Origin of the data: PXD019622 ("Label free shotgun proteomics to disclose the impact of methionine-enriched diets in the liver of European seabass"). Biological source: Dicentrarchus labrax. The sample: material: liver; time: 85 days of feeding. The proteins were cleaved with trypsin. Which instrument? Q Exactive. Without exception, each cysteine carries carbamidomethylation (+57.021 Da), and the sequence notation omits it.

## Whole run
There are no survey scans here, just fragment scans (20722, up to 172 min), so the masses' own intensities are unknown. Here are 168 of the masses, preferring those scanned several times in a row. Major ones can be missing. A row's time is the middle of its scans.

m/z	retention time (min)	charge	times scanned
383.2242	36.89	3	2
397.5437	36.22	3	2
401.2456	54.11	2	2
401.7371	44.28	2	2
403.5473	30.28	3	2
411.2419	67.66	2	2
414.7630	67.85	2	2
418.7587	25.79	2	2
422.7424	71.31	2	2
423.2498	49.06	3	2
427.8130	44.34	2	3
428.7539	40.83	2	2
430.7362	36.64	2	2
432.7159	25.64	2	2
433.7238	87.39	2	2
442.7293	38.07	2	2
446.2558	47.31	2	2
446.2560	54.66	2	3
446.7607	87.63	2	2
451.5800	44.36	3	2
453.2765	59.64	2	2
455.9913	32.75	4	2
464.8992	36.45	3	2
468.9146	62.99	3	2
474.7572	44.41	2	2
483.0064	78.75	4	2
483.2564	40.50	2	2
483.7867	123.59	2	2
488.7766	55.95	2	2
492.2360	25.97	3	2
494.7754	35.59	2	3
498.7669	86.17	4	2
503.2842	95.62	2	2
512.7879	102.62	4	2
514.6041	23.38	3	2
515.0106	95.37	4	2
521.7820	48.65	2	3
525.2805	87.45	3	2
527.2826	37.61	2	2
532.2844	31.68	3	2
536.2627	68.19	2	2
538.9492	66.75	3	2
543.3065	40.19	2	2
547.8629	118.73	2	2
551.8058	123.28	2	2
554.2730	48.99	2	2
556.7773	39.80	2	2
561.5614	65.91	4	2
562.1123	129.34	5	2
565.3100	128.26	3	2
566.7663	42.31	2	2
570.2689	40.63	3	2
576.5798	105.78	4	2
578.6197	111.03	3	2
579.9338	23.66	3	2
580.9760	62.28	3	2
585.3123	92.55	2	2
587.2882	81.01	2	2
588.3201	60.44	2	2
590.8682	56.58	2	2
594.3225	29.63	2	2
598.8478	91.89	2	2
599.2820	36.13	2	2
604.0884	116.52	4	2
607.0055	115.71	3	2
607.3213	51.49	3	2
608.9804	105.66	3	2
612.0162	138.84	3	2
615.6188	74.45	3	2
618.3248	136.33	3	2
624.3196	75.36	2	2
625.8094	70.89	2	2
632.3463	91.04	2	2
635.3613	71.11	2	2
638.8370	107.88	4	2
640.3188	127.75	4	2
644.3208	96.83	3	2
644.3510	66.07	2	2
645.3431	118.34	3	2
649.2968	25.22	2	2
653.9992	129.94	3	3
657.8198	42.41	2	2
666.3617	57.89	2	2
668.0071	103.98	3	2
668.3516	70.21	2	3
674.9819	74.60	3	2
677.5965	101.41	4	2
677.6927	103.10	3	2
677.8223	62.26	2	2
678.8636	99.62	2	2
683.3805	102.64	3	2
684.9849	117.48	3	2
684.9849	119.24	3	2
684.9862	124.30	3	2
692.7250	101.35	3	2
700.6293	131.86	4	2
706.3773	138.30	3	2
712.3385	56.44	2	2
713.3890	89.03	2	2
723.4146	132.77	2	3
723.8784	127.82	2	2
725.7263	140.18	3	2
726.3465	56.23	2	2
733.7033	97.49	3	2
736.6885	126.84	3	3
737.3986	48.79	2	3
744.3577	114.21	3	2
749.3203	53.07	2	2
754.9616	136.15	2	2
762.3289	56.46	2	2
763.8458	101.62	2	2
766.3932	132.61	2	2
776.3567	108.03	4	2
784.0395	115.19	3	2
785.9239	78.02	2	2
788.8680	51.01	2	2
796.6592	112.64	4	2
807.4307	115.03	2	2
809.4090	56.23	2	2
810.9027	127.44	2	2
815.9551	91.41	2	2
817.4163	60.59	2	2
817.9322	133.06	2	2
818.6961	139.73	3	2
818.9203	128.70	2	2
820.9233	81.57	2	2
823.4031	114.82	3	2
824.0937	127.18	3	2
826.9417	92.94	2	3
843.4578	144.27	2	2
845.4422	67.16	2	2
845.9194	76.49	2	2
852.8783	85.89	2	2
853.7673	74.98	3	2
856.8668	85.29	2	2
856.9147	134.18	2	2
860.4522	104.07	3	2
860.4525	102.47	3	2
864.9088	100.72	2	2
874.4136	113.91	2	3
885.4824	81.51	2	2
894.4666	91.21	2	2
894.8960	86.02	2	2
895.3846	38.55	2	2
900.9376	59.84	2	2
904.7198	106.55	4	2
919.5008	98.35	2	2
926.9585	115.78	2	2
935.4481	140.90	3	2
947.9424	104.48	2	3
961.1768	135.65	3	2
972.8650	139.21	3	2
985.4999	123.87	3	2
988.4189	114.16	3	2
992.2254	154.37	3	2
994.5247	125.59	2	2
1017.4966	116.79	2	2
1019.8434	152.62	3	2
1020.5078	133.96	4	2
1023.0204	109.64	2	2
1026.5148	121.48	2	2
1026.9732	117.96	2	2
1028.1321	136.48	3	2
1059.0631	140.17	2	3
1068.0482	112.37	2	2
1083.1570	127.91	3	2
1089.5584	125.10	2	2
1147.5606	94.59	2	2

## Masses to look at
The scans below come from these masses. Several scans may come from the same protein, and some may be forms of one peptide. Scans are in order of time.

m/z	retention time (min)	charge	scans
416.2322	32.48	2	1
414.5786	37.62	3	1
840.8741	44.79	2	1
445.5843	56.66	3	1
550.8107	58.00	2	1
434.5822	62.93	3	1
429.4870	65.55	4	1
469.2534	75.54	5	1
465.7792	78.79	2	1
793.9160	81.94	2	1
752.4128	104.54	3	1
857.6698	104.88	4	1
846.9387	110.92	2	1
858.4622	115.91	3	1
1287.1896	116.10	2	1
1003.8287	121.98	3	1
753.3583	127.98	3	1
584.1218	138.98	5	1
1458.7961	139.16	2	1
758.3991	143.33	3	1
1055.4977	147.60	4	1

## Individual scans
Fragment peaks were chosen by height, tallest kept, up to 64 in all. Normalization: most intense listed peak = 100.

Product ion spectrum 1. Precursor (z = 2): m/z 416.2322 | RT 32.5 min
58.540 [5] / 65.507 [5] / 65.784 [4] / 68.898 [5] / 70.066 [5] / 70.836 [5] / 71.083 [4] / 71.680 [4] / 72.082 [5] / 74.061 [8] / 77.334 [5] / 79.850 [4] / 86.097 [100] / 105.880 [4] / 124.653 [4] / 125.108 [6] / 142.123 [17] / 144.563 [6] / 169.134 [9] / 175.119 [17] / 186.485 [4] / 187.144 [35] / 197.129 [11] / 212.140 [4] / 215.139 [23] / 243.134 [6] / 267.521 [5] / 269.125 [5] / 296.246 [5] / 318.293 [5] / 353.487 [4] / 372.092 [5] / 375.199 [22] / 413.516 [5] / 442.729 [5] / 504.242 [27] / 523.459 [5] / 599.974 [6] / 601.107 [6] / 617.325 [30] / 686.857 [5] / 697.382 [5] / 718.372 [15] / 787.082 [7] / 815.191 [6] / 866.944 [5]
Peak annotations:
m/z 86.097: L/I immonium
m/z 187.144: a2
m/z 617.325: y5
m/z 504.242: y4
m/z 215.139: b2
m/z 375.199: y3
m/z 175.119: y1
m/z 718.372: y6
m/z 197.129: b2-H2O
m/z 74.061: T immonium
m/z 243.134: internal LE
Match: LTLEAER, probability 0.98
Source protein: Histidine ammonia-lyase (hal, A0A8C4IAH0)

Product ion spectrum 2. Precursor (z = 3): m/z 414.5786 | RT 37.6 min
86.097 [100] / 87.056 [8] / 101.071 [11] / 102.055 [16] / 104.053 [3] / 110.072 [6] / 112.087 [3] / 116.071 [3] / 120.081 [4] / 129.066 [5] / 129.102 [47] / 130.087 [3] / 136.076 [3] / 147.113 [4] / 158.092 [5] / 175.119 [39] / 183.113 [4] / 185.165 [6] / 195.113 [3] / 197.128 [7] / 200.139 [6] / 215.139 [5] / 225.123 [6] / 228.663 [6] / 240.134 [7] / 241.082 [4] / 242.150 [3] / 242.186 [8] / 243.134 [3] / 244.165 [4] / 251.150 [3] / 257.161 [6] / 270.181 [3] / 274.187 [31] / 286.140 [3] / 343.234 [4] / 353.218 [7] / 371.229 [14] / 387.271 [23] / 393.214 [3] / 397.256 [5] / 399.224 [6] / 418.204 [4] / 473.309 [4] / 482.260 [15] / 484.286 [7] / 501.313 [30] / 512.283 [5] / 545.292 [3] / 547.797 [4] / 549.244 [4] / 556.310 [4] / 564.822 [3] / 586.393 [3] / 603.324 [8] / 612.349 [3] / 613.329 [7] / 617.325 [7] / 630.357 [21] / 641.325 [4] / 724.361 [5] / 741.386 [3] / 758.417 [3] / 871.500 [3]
Peak annotations:
m/z 86.097: L/I immonium
m/z 175.119: y1
m/z 274.187: y2
m/z 501.313: y4
m/z 387.271: y3
m/z 630.357: y5
m/z 102.055: E immonium
m/z 371.229: b3
m/z 101.071: Q immonium
m/z 242.186: b2
m/z 87.056: N immonium
m/z 484.286: y4-NH3
m/z 613.329: y5-NH3
m/z 353.218: b3-H2O
m/z 225.123: internal EL-H2O
m/z 257.161: y2-NH3
m/z 158.092: y1-NH3
m/z 215.139: internal EL-CO
m/z 343.234: a3
m/z 556.310: y9-NH3++
m/z 758.417: y6
m/z 564.822: y9++
m/z 741.386: y6-NH3
m/z 242.150: internal LQ
m/z 612.349: y5-H2O
m/z 112.087: R-NH3 immonium
m/z 871.500: y7
m/z 243.134: internal EL
Match: LKELQENLVR, probability 0.99
Source protein: Histidine ammonia-lyase (hal, A0A8C4IAH0)

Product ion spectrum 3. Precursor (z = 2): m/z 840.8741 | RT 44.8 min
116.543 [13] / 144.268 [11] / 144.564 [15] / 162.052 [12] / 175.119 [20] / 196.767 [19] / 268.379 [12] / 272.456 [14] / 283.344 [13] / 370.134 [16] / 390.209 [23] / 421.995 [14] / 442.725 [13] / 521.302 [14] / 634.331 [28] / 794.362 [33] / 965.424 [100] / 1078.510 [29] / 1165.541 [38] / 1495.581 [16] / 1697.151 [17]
Peak annotations:
m/z 965.424: y8
m/z 1165.541: y10
m/z 794.362: y6
m/z 1078.510: y9
m/z 634.331: y5
m/z 390.209: y3
m/z 175.119: y1
m/z 370.134: b5-NH3
Match: AGSNGESIGNCPFSQR, probability 0.85

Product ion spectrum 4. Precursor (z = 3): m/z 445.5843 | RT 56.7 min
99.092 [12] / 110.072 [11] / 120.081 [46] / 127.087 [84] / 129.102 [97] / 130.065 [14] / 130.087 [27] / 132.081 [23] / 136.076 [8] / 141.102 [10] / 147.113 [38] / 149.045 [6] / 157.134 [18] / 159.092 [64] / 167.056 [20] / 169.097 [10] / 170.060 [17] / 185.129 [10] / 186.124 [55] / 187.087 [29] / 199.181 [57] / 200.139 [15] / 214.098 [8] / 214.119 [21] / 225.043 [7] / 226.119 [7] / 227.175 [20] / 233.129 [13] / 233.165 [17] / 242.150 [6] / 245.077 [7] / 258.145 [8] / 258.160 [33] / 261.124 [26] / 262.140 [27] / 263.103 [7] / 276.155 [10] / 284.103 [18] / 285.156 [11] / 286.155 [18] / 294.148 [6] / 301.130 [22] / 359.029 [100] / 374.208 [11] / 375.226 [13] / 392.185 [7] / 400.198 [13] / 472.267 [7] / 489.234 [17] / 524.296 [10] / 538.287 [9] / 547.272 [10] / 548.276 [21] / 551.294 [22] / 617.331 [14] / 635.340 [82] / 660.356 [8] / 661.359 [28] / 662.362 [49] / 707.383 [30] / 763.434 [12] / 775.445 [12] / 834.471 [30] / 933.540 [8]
Peak annotations:
m/z 129.102: y1-H2O
m/z 635.340: y5
m/z 159.092: W immonium
m/z 147.113: y1
m/z 258.160: a2
m/z 834.471: y7
m/z 130.087: y1-NH3
m/z 262.140: y2
m/z 286.155: b2
m/z 489.234: internal PYID
m/z 617.331: y10++
m/z 400.198: b3
m/z 375.226: y3
m/z 763.434: y6
m/z 285.156: internal NVA
m/z 374.208: internal PYI
m/z 524.296: y9++
m/z 538.287: y4
m/z 933.540: y8
m/z 136.076: Y immonium
m/z 392.185: internal YID
Match: VWNVAKPYIDK selected as M+2, probability 0.99
Source protein: Histidine ammonia-lyase (hal, A0A8C4IAH0)

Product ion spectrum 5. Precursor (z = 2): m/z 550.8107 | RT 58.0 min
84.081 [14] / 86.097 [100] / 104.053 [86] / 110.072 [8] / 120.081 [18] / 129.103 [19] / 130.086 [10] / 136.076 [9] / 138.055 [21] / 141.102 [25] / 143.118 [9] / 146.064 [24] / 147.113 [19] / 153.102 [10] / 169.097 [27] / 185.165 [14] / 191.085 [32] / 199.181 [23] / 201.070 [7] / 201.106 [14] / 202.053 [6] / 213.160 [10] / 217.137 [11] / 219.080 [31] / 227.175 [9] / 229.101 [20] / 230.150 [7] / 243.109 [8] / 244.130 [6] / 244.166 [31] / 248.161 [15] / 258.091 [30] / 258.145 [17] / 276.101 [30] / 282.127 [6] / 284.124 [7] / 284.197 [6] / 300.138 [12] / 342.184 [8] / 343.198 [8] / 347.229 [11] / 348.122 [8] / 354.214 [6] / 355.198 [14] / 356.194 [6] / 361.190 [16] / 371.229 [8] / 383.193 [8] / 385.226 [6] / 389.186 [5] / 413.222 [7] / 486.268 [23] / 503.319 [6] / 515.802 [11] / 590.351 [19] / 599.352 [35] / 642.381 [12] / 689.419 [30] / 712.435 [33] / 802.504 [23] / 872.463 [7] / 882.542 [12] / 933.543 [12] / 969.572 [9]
Peak annotations:
m/z 86.097: L/I immonium
m/z 104.053: M immonium
m/z 599.352: y5
m/z 712.435: y6
m/z 191.085: a2
m/z 219.080: b2
m/z 147.113: y1
m/z 129.103: y1-H2O
m/z 361.190: a4
m/z 84.081: K-NH3 immonium
m/z 882.542: y8
m/z 130.086: y1-NH3
m/z 201.070: b2-H2O
m/z 284.197: internal AVI
m/z 356.194: internal IQN
m/z 389.186: b4
Match: M[+15.9949]AAVIQNPLK, probability 0.90
Source protein: DPF1-3 N-terminal domain-containing protein (LOC127358464, A0A8P4G270)

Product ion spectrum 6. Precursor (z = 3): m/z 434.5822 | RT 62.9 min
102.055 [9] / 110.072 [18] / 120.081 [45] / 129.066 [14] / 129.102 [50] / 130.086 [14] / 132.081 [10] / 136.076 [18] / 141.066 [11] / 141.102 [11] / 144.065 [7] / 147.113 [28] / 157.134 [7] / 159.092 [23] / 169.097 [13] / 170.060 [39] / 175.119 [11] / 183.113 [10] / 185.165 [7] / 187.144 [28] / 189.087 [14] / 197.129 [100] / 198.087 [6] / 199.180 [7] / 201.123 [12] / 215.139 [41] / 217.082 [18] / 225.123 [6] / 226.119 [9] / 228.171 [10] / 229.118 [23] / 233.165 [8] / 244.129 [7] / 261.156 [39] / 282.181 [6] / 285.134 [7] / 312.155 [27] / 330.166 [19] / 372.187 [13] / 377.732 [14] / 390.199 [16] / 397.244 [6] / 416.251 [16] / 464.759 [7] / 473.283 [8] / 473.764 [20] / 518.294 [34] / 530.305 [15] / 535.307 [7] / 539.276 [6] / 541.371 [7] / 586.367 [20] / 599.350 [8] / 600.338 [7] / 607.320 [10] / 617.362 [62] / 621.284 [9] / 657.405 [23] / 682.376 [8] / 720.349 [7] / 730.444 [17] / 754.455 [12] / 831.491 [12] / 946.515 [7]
Peak annotations:
m/z 617.362: y5
m/z 129.102: y1-H2O
m/z 215.139: a2
m/z 261.156: y2
m/z 518.294: y4
m/z 147.113: y1
m/z 312.155: internal LDT-H2O
m/z 473.764: y8++
m/z 330.166: internal LDT
m/z 730.444: y6
m/z 390.199: y3
m/z 416.251: y7++
m/z 530.305: y9++
m/z 130.086: y1-NH3
m/z 372.187: y3-H2O
m/z 831.491: y7
m/z 102.055: a1
m/z 599.350: y5-H2O
m/z 244.129: y2-NH3
m/z 946.515: y8
m/z 464.759: y8-H2O++
m/z 600.338: y5-NH3
m/z 225.123: b2-H2O
Match: ELLDTIVKENK, probability 0.99
Source protein: Histidine ammonia-lyase (hal, A0A8C4IAH0)

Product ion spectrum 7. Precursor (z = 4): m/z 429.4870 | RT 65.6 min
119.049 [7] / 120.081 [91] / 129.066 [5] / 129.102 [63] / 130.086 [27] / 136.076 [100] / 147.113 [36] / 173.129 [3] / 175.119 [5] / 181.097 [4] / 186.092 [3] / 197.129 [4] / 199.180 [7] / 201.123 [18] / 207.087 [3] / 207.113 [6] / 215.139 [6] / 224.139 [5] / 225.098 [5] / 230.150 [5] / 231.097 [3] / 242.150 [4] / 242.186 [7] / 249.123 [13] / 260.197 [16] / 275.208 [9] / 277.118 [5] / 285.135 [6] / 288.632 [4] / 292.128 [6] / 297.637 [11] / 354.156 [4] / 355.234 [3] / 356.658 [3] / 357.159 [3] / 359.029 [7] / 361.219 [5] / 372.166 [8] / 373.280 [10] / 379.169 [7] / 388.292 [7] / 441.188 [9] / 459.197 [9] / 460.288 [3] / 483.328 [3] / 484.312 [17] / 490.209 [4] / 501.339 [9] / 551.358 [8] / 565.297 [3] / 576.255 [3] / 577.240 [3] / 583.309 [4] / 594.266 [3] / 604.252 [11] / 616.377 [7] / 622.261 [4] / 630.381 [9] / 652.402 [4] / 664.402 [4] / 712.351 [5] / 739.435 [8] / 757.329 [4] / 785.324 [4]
Peak annotations:
m/z 136.076: Y immonium
m/z 120.081: F immonium
m/z 129.102: y1-H2O
m/z 147.113: y1
m/z 130.086: y1-NH3
m/z 249.123: a2
m/z 275.208: y2
m/z 739.435: y6
m/z 551.358: y4
m/z 242.186: internal IK
m/z 388.292: y3
m/z 215.139: internal IT
m/z 277.118: b2
m/z 361.219: y6-H2O++
m/z 230.150: internal TK
m/z 712.351: b12-NH3++
m/z 197.129: internal IT-H2O
m/z 652.402: y5
Match: FEEITKEVSTYIKK, probability 0.99
Source protein: Elongation factor 1-alpha (LOC127358272, A0A8C4GTH8)
Further peaks fit a co-eluting peptide: SFHSYYQLLK/3 at m/z 429.22, with y2 260.197, b3 372.166, y3 373.280, b4 459.197, y4 501.339, b5 622.261, y5 664.402, b6 785.324

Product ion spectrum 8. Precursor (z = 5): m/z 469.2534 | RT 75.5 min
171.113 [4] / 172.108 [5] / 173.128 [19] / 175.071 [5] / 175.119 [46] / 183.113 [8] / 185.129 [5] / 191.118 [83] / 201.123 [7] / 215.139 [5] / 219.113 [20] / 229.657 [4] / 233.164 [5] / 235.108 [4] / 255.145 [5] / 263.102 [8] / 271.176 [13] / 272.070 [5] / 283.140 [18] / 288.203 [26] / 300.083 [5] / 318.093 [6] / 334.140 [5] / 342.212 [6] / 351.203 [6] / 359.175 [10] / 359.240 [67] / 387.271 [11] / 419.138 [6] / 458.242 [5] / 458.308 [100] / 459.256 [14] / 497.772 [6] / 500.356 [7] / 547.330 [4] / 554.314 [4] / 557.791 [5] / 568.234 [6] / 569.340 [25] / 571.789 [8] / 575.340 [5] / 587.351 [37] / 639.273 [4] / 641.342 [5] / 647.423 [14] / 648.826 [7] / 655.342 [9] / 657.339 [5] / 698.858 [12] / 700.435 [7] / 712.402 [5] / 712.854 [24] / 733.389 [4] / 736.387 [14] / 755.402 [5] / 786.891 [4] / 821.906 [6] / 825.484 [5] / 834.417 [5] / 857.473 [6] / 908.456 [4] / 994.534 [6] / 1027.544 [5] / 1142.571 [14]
Peak annotations:
m/z 458.308: y4
m/z 191.118: a2
m/z 359.240: y3
m/z 175.119: y1
m/z 587.351: y5
m/z 288.203: y2
m/z 569.340: y5-H2O
m/z 219.113: b2
m/z 283.140: internal PGQ
m/z 271.176: y2-NH3
m/z 263.102: internal FD
m/z 700.435: y6
m/z 821.906: b15++
m/z 318.093: internal DSD
m/z 342.212: y3-NH3
m/z 185.129: internal AL
m/z 300.083: internal DSD-H2O
m/z 334.140: b3
m/z 171.113: internal VA
m/z 235.108: internal FD-CO
m/z 229.657: y4++
Match: AFDSDIHALRPHPGQIEVALR, probability 0.90
Source protein: Histidine ammonia-lyase (hal, A0A8C4IAH0)

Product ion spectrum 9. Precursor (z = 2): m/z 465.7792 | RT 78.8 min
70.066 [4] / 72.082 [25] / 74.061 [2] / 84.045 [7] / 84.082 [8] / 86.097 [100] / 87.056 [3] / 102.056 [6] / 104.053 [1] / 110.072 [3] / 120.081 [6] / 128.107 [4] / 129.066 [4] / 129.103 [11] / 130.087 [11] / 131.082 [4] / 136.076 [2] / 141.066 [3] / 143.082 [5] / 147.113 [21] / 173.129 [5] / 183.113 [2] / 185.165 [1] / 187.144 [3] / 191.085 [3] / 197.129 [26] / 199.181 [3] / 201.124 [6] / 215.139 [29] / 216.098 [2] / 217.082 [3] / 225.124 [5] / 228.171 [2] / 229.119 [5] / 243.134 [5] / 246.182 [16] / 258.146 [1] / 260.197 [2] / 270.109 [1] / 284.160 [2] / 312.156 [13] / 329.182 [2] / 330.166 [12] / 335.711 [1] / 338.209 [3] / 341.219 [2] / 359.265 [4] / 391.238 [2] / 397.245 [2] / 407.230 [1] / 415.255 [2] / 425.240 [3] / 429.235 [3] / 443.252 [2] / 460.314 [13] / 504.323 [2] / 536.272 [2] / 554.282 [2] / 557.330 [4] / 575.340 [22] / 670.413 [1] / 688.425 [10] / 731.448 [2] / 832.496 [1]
Against scan 6, the neutral mass is about 371.18 Da lighter. Shared peaks include scan 6's y1. Moved by the same mass: that scan's y5 to 246.182 (y2 here), y6 to 359.265 (y3 here), y7 to 460.314 (y4 here), y8 to 575.340 (y5 here).
Peak annotations:
m/z 86.097: L/I immonium
m/z 215.139: a2
m/z 72.082: V immonium
m/z 575.340: y5
m/z 147.113: y1
m/z 246.182: y2
m/z 460.314: y4
m/z 312.156: internal LDT-H2O
m/z 330.166: internal LDT
m/z 130.087: y1-NH3
m/z 129.103: y1-H2O
m/z 688.425: y6
m/z 84.082: K-NH3 immonium
m/z 84.045: E-H2O immonium
m/z 102.056: a1
m/z 201.124: internal LD-CO
m/z 243.134: b2
m/z 225.124: b2-H2O
m/z 229.119: internal LD
m/z 359.265: y3
m/z 557.330: y5-H2O
m/z 338.209: b3-H2O
m/z 429.235: internal DTIV
m/z 217.082: internal DT
m/z 228.171: y2-H2O
m/z 554.282: b5-H2O
m/z 443.252: internal LLDT
m/z 74.061: T immonium
m/z 335.711: y6-H2O++
m/z 670.413: y6-H2O
Match: ELLDTIVK, probability 0.99
Source protein: Histidine ammonia-lyase (hal, A0A8C4IAH0)

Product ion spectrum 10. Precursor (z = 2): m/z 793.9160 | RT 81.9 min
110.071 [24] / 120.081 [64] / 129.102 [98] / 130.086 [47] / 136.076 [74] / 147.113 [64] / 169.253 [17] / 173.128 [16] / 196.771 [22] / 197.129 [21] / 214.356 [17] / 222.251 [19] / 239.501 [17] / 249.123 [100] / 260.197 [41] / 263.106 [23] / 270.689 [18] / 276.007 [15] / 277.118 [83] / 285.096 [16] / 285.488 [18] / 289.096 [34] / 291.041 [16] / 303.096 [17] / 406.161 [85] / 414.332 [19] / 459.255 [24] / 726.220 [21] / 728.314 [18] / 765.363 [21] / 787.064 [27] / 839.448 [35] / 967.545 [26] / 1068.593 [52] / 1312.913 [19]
Relative to scan 7, the neutral mass is about 128.10 Da lighter. Recurring here: that scan's b2 and y1. Moved by the same mass: scan 7's y3 to 260.197 (y2 here).
Peak annotations:
m/z 249.123: a2
m/z 129.102: y1-H2O
m/z 406.161: b3
m/z 277.118: b2
m/z 136.076: Y immonium
m/z 120.081: F immonium
m/z 147.113: y1
m/z 1068.593: y9
m/z 130.086: y1-NH3
m/z 260.197: y2
m/z 839.448: y7
m/z 967.545: y8
Match: FEEITKEVSTYIK, probability 0.99
Source protein: Elongation factor 1-alpha (LOC127358272, A0A8C4GTH8)

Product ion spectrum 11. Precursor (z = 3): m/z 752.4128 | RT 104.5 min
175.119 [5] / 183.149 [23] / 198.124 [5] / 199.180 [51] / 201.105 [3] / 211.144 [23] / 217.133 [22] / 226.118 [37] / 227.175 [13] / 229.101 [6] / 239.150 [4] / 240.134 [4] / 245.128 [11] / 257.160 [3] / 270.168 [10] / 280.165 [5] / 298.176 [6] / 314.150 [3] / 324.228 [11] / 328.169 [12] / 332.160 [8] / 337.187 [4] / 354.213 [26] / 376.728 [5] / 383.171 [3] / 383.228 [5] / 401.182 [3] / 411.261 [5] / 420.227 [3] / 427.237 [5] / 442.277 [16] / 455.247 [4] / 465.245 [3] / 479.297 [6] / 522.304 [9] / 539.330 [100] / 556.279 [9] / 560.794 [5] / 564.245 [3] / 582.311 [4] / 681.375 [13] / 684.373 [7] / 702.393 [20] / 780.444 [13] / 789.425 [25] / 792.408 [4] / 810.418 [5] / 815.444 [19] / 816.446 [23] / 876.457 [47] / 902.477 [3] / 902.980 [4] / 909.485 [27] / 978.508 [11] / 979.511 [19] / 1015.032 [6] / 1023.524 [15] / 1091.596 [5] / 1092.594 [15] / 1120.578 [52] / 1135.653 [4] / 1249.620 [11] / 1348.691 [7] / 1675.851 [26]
Peak annotations:
m/z 539.330: y5
m/z 1120.578: y10
m/z 199.180: a2
m/z 876.457: y8
m/z 226.118: internal PQ
m/z 354.213: internal PQK
m/z 1675.851: y15
m/z 789.425: y7
m/z 211.144: internal IP
m/z 183.149: internal IP-CO
m/z 217.133: internal PF-CO
m/z 702.393: y6
m/z 442.277: y4
m/z 1023.524: y9
m/z 227.175: b2
m/z 681.375: internal PQKPMV
m/z 328.169: internal PMV
m/z 324.228: b3
m/z 245.128: internal PF
m/z 1249.620: y11
m/z 270.168: y5++
m/z 522.304: y5-NH3
m/z 556.279: internal PMVVE
m/z 332.160: internal PFS
m/z 1348.691: y12
m/z 229.101: internal PM
m/z 1015.032: y18++
m/z 427.237: internal PMVV
m/z 560.794: y10++
m/z 175.119: y1
m/z 198.124: internal PQ-CO
m/z 902.980: y16++ M+1
m/z 1135.653: b10
m/z 201.105: internal PM-CO
m/z 902.477: y16++
m/z 314.150: internal PFS-H2O
m/z 257.160: internal QK
Match: LIPQKPMVVEPFSSYPPLGR, probability 0.99
Source protein: Elongation factor 1-alpha (LOC127358272, A0A8C4GTH8)

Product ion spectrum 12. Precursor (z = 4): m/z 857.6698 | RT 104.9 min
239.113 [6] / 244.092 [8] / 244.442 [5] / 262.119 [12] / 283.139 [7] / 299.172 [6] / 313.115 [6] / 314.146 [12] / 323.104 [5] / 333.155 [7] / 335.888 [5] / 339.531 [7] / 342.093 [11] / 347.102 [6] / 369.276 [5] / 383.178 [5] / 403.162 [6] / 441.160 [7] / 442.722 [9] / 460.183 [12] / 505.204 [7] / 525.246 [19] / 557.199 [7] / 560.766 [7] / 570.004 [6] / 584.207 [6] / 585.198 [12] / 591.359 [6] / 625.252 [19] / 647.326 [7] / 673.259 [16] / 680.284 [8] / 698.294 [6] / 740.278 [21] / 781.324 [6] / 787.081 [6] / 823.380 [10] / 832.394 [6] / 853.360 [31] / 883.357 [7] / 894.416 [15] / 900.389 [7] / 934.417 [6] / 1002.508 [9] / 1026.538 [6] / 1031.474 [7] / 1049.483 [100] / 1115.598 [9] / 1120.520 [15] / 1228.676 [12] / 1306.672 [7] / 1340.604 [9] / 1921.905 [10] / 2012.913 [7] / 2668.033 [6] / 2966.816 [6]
Peak annotations:
m/z 1049.483: y9
m/z 853.360: y7
m/z 740.278: y6
m/z 525.246: y9++
m/z 625.252: y5
m/z 673.259: b7-NH3
m/z 1120.520: y10
m/z 262.119: internal NF
m/z 314.146: internal NAQ
m/z 1340.604: y12
m/z 244.092: b3
m/z 505.204: b5
m/z 900.389: b9-NH3
m/z 283.139: internal PGQ
m/z 333.155: internal FNA
m/z 560.766: y10++
m/z 1031.474: y9-H2O
m/z 299.172: internal AQV
m/z 239.113: internal HT
m/z 934.417: y8-H2O
Match: GADNFNAQVIILNHPGQINAGYAPVLDCHTAH, probability 0.90
Source protein: Elongation factor 1-alpha (LOC127358272, A0A8C4GTH8)

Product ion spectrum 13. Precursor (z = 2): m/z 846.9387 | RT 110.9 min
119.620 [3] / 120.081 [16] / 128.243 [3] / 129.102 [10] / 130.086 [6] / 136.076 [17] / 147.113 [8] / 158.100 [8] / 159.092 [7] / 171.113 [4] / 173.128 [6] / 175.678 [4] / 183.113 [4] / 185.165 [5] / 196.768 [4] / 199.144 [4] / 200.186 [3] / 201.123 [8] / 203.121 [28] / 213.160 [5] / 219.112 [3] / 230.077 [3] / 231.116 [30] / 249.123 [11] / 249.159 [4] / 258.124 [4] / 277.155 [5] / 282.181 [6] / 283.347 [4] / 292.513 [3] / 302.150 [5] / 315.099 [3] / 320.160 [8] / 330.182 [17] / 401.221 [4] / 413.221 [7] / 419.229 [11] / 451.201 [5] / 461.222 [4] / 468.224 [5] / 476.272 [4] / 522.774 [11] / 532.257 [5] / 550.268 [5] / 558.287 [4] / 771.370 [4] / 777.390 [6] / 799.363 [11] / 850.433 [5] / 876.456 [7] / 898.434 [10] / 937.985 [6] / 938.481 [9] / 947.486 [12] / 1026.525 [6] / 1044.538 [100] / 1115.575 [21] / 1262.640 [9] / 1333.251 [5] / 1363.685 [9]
Peak annotations:
m/z 1044.538: y9
m/z 231.116: b2
m/z 203.121: a2
m/z 1115.575: y10
m/z 330.182: b3
m/z 120.081: F immonium
m/z 947.486: y8
m/z 522.774: y9++
m/z 419.229: internal VTFA
m/z 249.123: internal TF
m/z 129.102: y1-H2O
m/z 1262.640: y11
m/z 1363.685: y12
m/z 201.123: internal VT
m/z 320.160: internal TFA
m/z 147.113: y1
m/z 413.221: b4-H2O
m/z 1026.525: y9-H2O
m/z 130.086: y1-NH3
m/z 173.128: internal VT-CO
m/z 302.150: internal TFA-H2O
m/z 850.433: y7
m/z 468.224: internal PPCL
m/z 558.287: y10++
m/z 183.113: internal VT-H2O
m/z 476.272: y4
m/z 199.144: internal VV
m/z 219.112: internal FA
Match: MVVTFAPPCLTTEVK, probability 0.99
Source protein: Elongation factor 1-alpha (LOC127358272, A0A8C4GTH8)

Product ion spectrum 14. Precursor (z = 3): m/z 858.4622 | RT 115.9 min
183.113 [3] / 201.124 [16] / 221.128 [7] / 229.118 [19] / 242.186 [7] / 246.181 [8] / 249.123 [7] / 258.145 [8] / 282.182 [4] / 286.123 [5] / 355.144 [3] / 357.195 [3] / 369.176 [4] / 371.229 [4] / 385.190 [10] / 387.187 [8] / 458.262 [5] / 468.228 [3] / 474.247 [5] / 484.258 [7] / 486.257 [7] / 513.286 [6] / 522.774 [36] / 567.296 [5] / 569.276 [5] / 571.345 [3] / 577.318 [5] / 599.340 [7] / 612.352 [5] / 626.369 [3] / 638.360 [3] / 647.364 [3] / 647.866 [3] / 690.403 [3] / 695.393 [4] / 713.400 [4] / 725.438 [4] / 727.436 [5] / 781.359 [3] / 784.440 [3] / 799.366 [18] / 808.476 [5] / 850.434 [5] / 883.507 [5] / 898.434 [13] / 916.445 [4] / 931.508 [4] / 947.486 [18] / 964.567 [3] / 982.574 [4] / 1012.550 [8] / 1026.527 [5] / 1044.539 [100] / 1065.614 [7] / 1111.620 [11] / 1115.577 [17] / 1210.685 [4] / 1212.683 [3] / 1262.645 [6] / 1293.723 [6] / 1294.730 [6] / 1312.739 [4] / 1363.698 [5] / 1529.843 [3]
Compared with scan 13, the neutral mass is about 880.50 Da heavier. Shared peaks include scan 13's y7, y8, y9, y9++, y10, y11 and y12. Moved by the same mass: scan 13's b2 to 1111.620 (b11 here), b3 to 1210.685 (b12 here).
Peak annotations:
m/z 1044.539: y9
m/z 522.774: y9++
m/z 229.118: b2
m/z 947.486: y8
m/z 1115.577: y10
m/z 201.124: a2
m/z 1111.620: b11
m/z 385.190: internal PGMV
m/z 246.181: y2
m/z 1012.550: b10
m/z 387.187: b4
m/z 258.145: internal TGV
m/z 249.123: internal TF
m/z 486.257: b5
m/z 599.340: b6
m/z 484.258: internal PGMVV
m/z 221.128: internal TF-CO
m/z 242.186: internal LK
m/z 1262.645: y11
m/z 1294.730: b13-H2O M+1
m/z 1293.723: b13-H2O
m/z 569.276: internal PPCLT
m/z 1363.698: y12
m/z 474.247: y8++
m/z 1026.527: y9-H2O
m/z 458.262: y4-H2O
m/z 727.436: b7
m/z 577.318: y5
m/z 286.123: internal PGM
m/z 850.434: y7
m/z 371.229: internal TGVL
m/z 369.176: b4-H2O
m/z 1210.685: b12
m/z 1529.843: b15
m/z 468.228: internal PPCL
m/z 647.866: b13-H2O++ M+1
m/z 690.403: y6
m/z 647.364: b13-H2O++
m/z 355.144: internal PPC
m/z 571.345: a6
Match: VETGVLKPGMVVTFAPPCLTTEVK, probability 0.99
Source protein: Elongation factor 1-alpha (LOC127358272, A0A8C4GTH8)

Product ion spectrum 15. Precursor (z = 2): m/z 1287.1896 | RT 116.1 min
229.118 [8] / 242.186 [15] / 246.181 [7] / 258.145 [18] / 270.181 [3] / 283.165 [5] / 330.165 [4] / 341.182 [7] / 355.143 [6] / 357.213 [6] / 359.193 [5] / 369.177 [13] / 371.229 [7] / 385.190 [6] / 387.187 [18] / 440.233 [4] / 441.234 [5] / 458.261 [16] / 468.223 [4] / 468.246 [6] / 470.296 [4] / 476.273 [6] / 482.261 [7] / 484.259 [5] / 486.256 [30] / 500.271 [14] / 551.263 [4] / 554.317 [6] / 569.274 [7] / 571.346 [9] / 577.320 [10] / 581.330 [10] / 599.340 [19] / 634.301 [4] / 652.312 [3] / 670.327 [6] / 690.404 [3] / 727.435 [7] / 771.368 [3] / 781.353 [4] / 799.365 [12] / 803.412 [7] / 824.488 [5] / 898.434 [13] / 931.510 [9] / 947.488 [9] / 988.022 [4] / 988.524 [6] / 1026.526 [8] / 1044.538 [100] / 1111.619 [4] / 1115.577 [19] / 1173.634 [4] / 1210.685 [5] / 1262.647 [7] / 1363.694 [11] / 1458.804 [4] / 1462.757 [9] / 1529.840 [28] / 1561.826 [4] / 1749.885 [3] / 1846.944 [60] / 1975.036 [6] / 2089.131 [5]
The same neutral mass as scan 14, at another charge and at about the same time. Shared peaks include scan 14's y2, y5, y6, y8, y9, y10, y11 and y12.
Peak annotations:
m/z 1044.538: y9
m/z 1846.944: y17
m/z 486.256: b5
m/z 1529.840: b15
m/z 1115.577: y10
m/z 599.340: b6
m/z 387.187: b4
m/z 258.145: internal TGV
m/z 458.261: y4-H2O
m/z 242.186: internal LK
m/z 369.177: b4-H2O
m/z 1363.694: y12
m/z 581.330: b6-H2O
m/z 577.320: y5
m/z 947.488: y8
m/z 1462.757: y13
m/z 571.346: a6
m/z 1026.526: y9-H2O
m/z 229.118: b2
m/z 371.229: internal TGVL
m/z 1262.647: y11
m/z 246.181: y2
m/z 569.274: internal PPCLT
m/z 727.435: b7
m/z 385.190: internal PGMV
m/z 476.273: y4
m/z 357.213: y3-H2O
m/z 355.143: internal PPC
m/z 988.524: y18++ M+1
m/z 468.246: b5-H2O
m/z 1975.036: y18
m/z 670.327: internal PPCLTT
m/z 484.259: internal PGMVV
m/z 1210.685: b12
m/z 359.193: a4
m/z 824.488: b8
m/z 988.022: y18++
m/z 1561.826: y14
m/z 1111.619: b11
m/z 1458.804: b14
m/z 330.165: b3
m/z 270.181: internal GVL
m/z 690.404: y6
m/z 1749.885: y16
Match: VETGVLKPGMVVTFAPPCLTTEVK, probability 0.99
Source protein: Elongation factor 1-alpha (LOC127358272, A0A8C4GTH8)

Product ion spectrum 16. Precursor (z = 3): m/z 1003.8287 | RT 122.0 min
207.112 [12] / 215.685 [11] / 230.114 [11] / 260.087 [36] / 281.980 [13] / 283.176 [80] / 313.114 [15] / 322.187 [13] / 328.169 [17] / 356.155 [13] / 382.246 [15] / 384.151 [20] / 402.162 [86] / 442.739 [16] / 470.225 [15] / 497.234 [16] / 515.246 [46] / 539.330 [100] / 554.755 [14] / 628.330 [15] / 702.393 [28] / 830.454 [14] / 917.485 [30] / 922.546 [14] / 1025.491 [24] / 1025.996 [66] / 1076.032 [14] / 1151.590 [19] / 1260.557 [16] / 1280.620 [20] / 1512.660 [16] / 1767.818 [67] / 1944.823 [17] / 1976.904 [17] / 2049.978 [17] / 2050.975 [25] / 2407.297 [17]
Peak annotations:
m/z 539.330: y5
m/z 402.162: b5
m/z 283.176: internal PGK
m/z 1767.818: y15
m/z 1025.996: y18++ M+1
m/z 515.246: b6
m/z 260.087: b3
m/z 917.485: y8
m/z 702.393: y6
m/z 2050.975: y18 M+1
m/z 1025.491: y18++
m/z 1280.620: y11
m/z 384.151: b5-H2O
m/z 1151.590: y10
m/z 328.169: internal MVP
m/z 2049.978: y18
m/z 497.234: b6-H2O
m/z 382.246: internal VPGK
m/z 313.114: b4-H2O
m/z 628.330: b7
m/z 830.454: y7
Match: SGDAAIITMVPGKPMCVESFSQYPPLGR selected as M+1, probability 0.90
Source protein: a variant or close relative of Elongation factor 1-alpha (LOC127358272, A0A8C4GTH8)

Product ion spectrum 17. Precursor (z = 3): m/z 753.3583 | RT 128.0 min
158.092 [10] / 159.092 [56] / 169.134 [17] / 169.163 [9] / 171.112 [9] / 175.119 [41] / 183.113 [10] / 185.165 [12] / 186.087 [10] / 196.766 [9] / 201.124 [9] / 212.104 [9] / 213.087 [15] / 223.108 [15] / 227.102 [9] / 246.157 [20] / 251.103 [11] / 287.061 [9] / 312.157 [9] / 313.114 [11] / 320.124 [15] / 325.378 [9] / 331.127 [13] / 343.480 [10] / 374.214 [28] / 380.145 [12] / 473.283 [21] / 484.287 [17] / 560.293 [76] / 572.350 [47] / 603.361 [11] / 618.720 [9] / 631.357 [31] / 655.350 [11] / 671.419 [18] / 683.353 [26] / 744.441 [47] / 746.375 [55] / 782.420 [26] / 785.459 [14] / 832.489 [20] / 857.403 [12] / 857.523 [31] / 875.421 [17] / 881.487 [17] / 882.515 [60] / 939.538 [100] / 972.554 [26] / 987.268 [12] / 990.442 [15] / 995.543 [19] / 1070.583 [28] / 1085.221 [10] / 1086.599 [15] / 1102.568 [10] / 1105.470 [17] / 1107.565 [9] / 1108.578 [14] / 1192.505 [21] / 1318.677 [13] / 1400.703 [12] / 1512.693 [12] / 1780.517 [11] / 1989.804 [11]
Peak annotations:
m/z 560.293: y4
m/z 159.092: W immonium
m/z 746.375: y5
m/z 175.119: y1
m/z 374.214: y3
m/z 683.353: b6
m/z 782.420: b7
m/z 1192.505: y9
m/z 246.157: y2
m/z 875.421: y6
m/z 881.487: b8
m/z 1105.470: y8
m/z 320.124: b3
m/z 990.442: y7
m/z 857.403: y6-H2O
m/z 1512.693: b14
m/z 158.092: y1-NH3
Match: FGDILHVVNASDDEWWQAR, probability 0.99
Source protein: Disks large homolog 1 (dlg1b, A0A8P4GL49)

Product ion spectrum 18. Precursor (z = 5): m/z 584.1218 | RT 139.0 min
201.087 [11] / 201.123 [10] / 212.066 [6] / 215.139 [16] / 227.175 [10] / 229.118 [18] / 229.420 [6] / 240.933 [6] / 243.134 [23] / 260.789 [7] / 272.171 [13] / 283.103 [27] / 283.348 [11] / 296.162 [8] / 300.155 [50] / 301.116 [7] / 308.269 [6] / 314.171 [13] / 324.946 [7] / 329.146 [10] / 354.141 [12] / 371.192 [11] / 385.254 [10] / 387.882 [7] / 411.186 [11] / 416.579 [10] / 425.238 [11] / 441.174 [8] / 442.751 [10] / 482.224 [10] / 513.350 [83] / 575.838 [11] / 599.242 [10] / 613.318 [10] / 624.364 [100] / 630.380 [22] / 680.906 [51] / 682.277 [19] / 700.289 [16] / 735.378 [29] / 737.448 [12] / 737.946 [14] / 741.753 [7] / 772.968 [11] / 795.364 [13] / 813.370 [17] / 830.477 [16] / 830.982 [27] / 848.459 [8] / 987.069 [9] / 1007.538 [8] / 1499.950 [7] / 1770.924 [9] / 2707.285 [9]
Peak annotations:
m/z 624.364: y11++
m/z 513.350: y4
m/z 680.906: y12++
m/z 300.155: internal ALD
m/z 830.982: y15++ M+1
m/z 283.103: b3-H2O
m/z 243.134: internal LE
m/z 229.118: internal LD
m/z 813.370: b9-H2O
m/z 215.139: internal TL
m/z 830.477: y15++
m/z 700.289: b8-H2O
m/z 737.946: y13++ M+1
m/z 314.171: internal LEA
m/z 737.448: y13++
m/z 354.141: b4-H2O
m/z 772.968: y14++
m/z 371.192: internal ALDA
m/z 201.087: internal EA
m/z 575.838: y10++
m/z 385.254: y3
m/z 599.242: b7-H2O
m/z 201.123: internal LD-CO
m/z 227.175: internal LL
m/z 416.579: y11+++
m/z 987.069: y18++
m/z 441.174: b5-H2O
m/z 296.162: internal LEA-H2O
m/z 301.116: b3
Match: EGNASGTTLLEALDAILPPARPTDKPLR, probability 0.90
Source protein: Elongation factor 1-alpha (LOC127358272, A0A8C4GTH8)

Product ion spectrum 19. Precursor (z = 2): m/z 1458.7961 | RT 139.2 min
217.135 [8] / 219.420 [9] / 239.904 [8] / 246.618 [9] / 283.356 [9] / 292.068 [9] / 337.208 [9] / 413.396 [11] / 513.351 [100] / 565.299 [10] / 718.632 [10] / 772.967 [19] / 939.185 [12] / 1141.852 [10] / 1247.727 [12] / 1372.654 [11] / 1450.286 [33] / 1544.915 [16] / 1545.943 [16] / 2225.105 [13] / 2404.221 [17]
Peak annotations:
m/z 513.351: y4
m/z 1450.286: precursor-NH3++
m/z 772.967: y14++
m/z 2404.221: b24
m/z 1544.915: y14
m/z 1247.727: y11
m/z 1372.654: b14
Match: EGNASGTTLLEALDAILPPARPTDKPLR, probability 0.60
Source protein: Elongation factor 1-alpha (LOC127358272, A0A8C4GTH8), if the peptide is right

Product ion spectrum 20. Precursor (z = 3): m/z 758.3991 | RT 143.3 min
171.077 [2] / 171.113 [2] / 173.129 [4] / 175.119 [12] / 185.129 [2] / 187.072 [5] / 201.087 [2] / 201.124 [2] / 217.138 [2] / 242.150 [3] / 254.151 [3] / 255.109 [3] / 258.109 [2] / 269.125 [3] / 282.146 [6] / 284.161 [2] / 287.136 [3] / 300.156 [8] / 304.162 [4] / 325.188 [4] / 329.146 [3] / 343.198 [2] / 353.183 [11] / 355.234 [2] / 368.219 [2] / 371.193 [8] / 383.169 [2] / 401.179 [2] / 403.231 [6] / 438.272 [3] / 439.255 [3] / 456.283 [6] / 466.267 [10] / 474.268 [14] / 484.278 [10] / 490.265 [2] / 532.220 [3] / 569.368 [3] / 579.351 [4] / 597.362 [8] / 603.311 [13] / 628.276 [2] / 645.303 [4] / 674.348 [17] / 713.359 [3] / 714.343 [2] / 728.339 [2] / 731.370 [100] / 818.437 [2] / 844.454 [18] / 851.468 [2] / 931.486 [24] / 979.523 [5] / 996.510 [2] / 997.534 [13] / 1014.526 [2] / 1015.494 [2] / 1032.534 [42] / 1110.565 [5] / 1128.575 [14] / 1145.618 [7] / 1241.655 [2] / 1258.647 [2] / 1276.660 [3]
Peak annotations:
m/z 731.370: y7
m/z 1032.534: y10
m/z 931.486: y9
m/z 844.454: y8
m/z 674.348: y6
m/z 474.268: y4
m/z 1128.575: b11
m/z 603.311: y5
m/z 997.534: b10
m/z 175.119: y1
m/z 353.183: b4-H2O
m/z 484.278: b5
m/z 466.267: b5-H2O
m/z 300.156: b3
m/z 371.193: b4
m/z 597.362: b6
m/z 1145.618: y11
m/z 282.146: b3-H2O
m/z 456.283: a5
m/z 403.231: y3
m/z 187.072: b2
m/z 1110.565: b11-H2O
m/z 979.523: b10-H2O
m/z 304.162: y2
m/z 173.129: internal SL-CO
m/z 579.351: b6-H2O
m/z 287.136: y2-NH3
m/z 1276.660: y12
m/z 329.146: internal GAEA
m/z 242.150: internal GLA
m/z 569.368: a6
m/z 713.359: y7-H2O
m/z 171.113: internal GL
m/z 258.109: internal GAE
m/z 1258.647: y12-H2O
m/z 1241.655: b12
m/z 185.129: internal LA
m/z 851.468: b9-H2O
m/z 343.198: a4
m/z 201.124: internal SL
m/z 1014.526: y10-H2O
m/z 355.234: internal GLAL
m/z 401.179: internal NGTQ
m/z 714.343: y7-NH3
m/z 201.087: internal AE
Match: EGLALINGTQMITSLGAEAVER, probability 0.99
Source protein: Histidine ammonia-lyase (hal, A0A8C4IAH0)

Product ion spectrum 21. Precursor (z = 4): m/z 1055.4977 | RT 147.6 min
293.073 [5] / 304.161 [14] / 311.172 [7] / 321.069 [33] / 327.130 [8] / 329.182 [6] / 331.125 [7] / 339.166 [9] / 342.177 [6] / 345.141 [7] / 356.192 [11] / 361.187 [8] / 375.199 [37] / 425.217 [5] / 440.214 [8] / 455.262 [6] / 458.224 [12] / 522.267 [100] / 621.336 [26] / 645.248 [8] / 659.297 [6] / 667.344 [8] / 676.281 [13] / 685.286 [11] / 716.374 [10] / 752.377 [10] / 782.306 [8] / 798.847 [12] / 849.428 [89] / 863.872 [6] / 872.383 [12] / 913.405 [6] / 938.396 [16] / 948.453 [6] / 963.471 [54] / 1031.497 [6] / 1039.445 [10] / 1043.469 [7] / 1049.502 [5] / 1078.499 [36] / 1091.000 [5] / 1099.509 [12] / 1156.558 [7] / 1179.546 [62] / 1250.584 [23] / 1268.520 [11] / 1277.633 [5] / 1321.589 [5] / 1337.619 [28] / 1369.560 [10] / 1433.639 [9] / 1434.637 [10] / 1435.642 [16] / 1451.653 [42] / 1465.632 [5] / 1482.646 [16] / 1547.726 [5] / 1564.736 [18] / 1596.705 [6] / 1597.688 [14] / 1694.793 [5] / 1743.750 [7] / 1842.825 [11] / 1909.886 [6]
Peak annotations:
m/z 522.267: y4
m/z 849.428: y7
m/z 1179.546: y10
m/z 963.471: y8
m/z 1451.653: y13
m/z 375.199: y3
m/z 1078.499: y9
m/z 321.069: b2
m/z 1337.619: y12
m/z 621.336: y5
m/z 1250.584: y11
m/z 1564.736: y14
m/z 938.396: b8
m/z 1482.646: b13
m/z 1435.642: y13-NH3 M+1
m/z 304.161: y2
m/z 676.281: b12-H2O++
m/z 872.383: b15++
m/z 798.847: b14++
m/z 458.224: internal INTE
m/z 1099.509: b19++
m/z 356.192: internal QNI
m/z 1268.520: b11
m/z 685.286: b12++
m/z 1842.825: b16
m/z 1434.637: y13-NH3
m/z 1039.445: b9
m/z 752.377: y6
m/z 1369.560: b12
m/z 1433.639: y13-H2O
m/z 327.130: internal DNP
m/z 361.187: internal NFV
m/z 782.306: b6
m/z 645.248: b5
m/z 345.141: internal NTE
m/z 331.125: internal TND
m/z 1743.750: b15
m/z 311.172: y5++
m/z 913.405: b16-NH3++
m/z 329.182: internal TIN
m/z 342.177: internal VQN
m/z 863.872: b15-NH3++
m/z 455.262: internal VQNI
m/z 1465.632: b13-NH3
m/z 425.217: y7++
m/z 1091.000: b19-NH3++
m/z 1547.726: y14-NH3
m/z 293.073: a2
Match: CCPQVHGVTNDTINFVQNIINTEINSATDNPMVFAER, probability 0.99
Source protein: Histidine ammonia-lyase (hal, A0A8C4IAH0)

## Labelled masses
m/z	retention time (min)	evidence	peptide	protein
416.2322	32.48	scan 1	LTLEAER	hal
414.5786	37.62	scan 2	LKELQENLVR	hal
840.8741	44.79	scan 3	AGSNGESIGNCPFSQR	-
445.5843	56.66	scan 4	VWNVAKPYIDK selected as M+2	hal
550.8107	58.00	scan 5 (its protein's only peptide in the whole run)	M[+15.9949]AAVIQNPLK	DPF1-3 N-terminal domain-containing protein (A0A8P4G270) (rests on one peptide)
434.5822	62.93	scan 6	ELLDTIVKENK	hal
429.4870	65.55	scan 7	FEEITKEVSTYIKK	Elongation factor 1-alpha (A0A8C4GTH8)
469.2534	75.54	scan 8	AFDSDIHALRPHPGQIEVALR	hal
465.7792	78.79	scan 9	ELLDTIVK	hal
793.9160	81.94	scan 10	FEEITKEVSTYIK	Elongation factor 1-alpha (A0A8C4GTH8)
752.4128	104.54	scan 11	LIPQKPMVVEPFSSYPPLGR	Elongation factor 1-alpha (A0A8C4GTH8)
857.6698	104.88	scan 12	GADNFNAQVIILNHPGQINAGYAPVLDCHTAH	Elongation factor 1-alpha (A0A8C4GTH8)
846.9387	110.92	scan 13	MVVTFAPPCLTTEVK	Elongation factor 1-alpha (A0A8C4GTH8)
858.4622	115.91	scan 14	VETGVLKPGMVVTFAPPCLTTEVK	Elongation factor 1-alpha (A0A8C4GTH8)
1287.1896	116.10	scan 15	VETGVLKPGMVVTFAPPCLTTEVK	Elongation factor 1-alpha (A0A8C4GTH8)
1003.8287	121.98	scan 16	SGDAAIITMVPGKPMCVESFSQYPPLGR selected as M+1	a variant or close relative of Elongation factor 1-alpha (A0A8C4GTH8)
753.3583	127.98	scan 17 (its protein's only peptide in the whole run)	FGDILHVVNASDDEWWQAR	dlg1b (rests on one peptide)
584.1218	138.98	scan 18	EGNASGTTLLEALDAILPPARPTDKPLR	Elongation factor 1-alpha (A0A8C4GTH8)
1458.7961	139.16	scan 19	EGNASGTTLLEALDAILPPARPTDKPLR (uncertain)	Elongation factor 1-alpha (A0A8C4GTH8), if the peptide is right
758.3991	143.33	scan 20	EGLALINGTQMITSLGAEAVER	hal
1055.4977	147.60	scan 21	CCPQVHGVTNDTINFVQNIINTEINSATDNPMVFAER	hal

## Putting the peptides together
- Scans 1, 2, 4, 6, 8, 9, 20 and 21: 8 peptides of Histidine ammonia-lyase (hal, A0A8C4IAH0). These scans cover residues 138-144, 151-161, 183-192, 301-322, 347-367, 399-435 and 612-622 of its 654 residues.
- Scans 7, 10, 11, 12, 13, 14, 15, 16 and 18: 8 peptides of Elongation factor 1-alpha (LOC127358272, A0A8C4GTH8) or of its close relatives. Scan 19 may belong here too.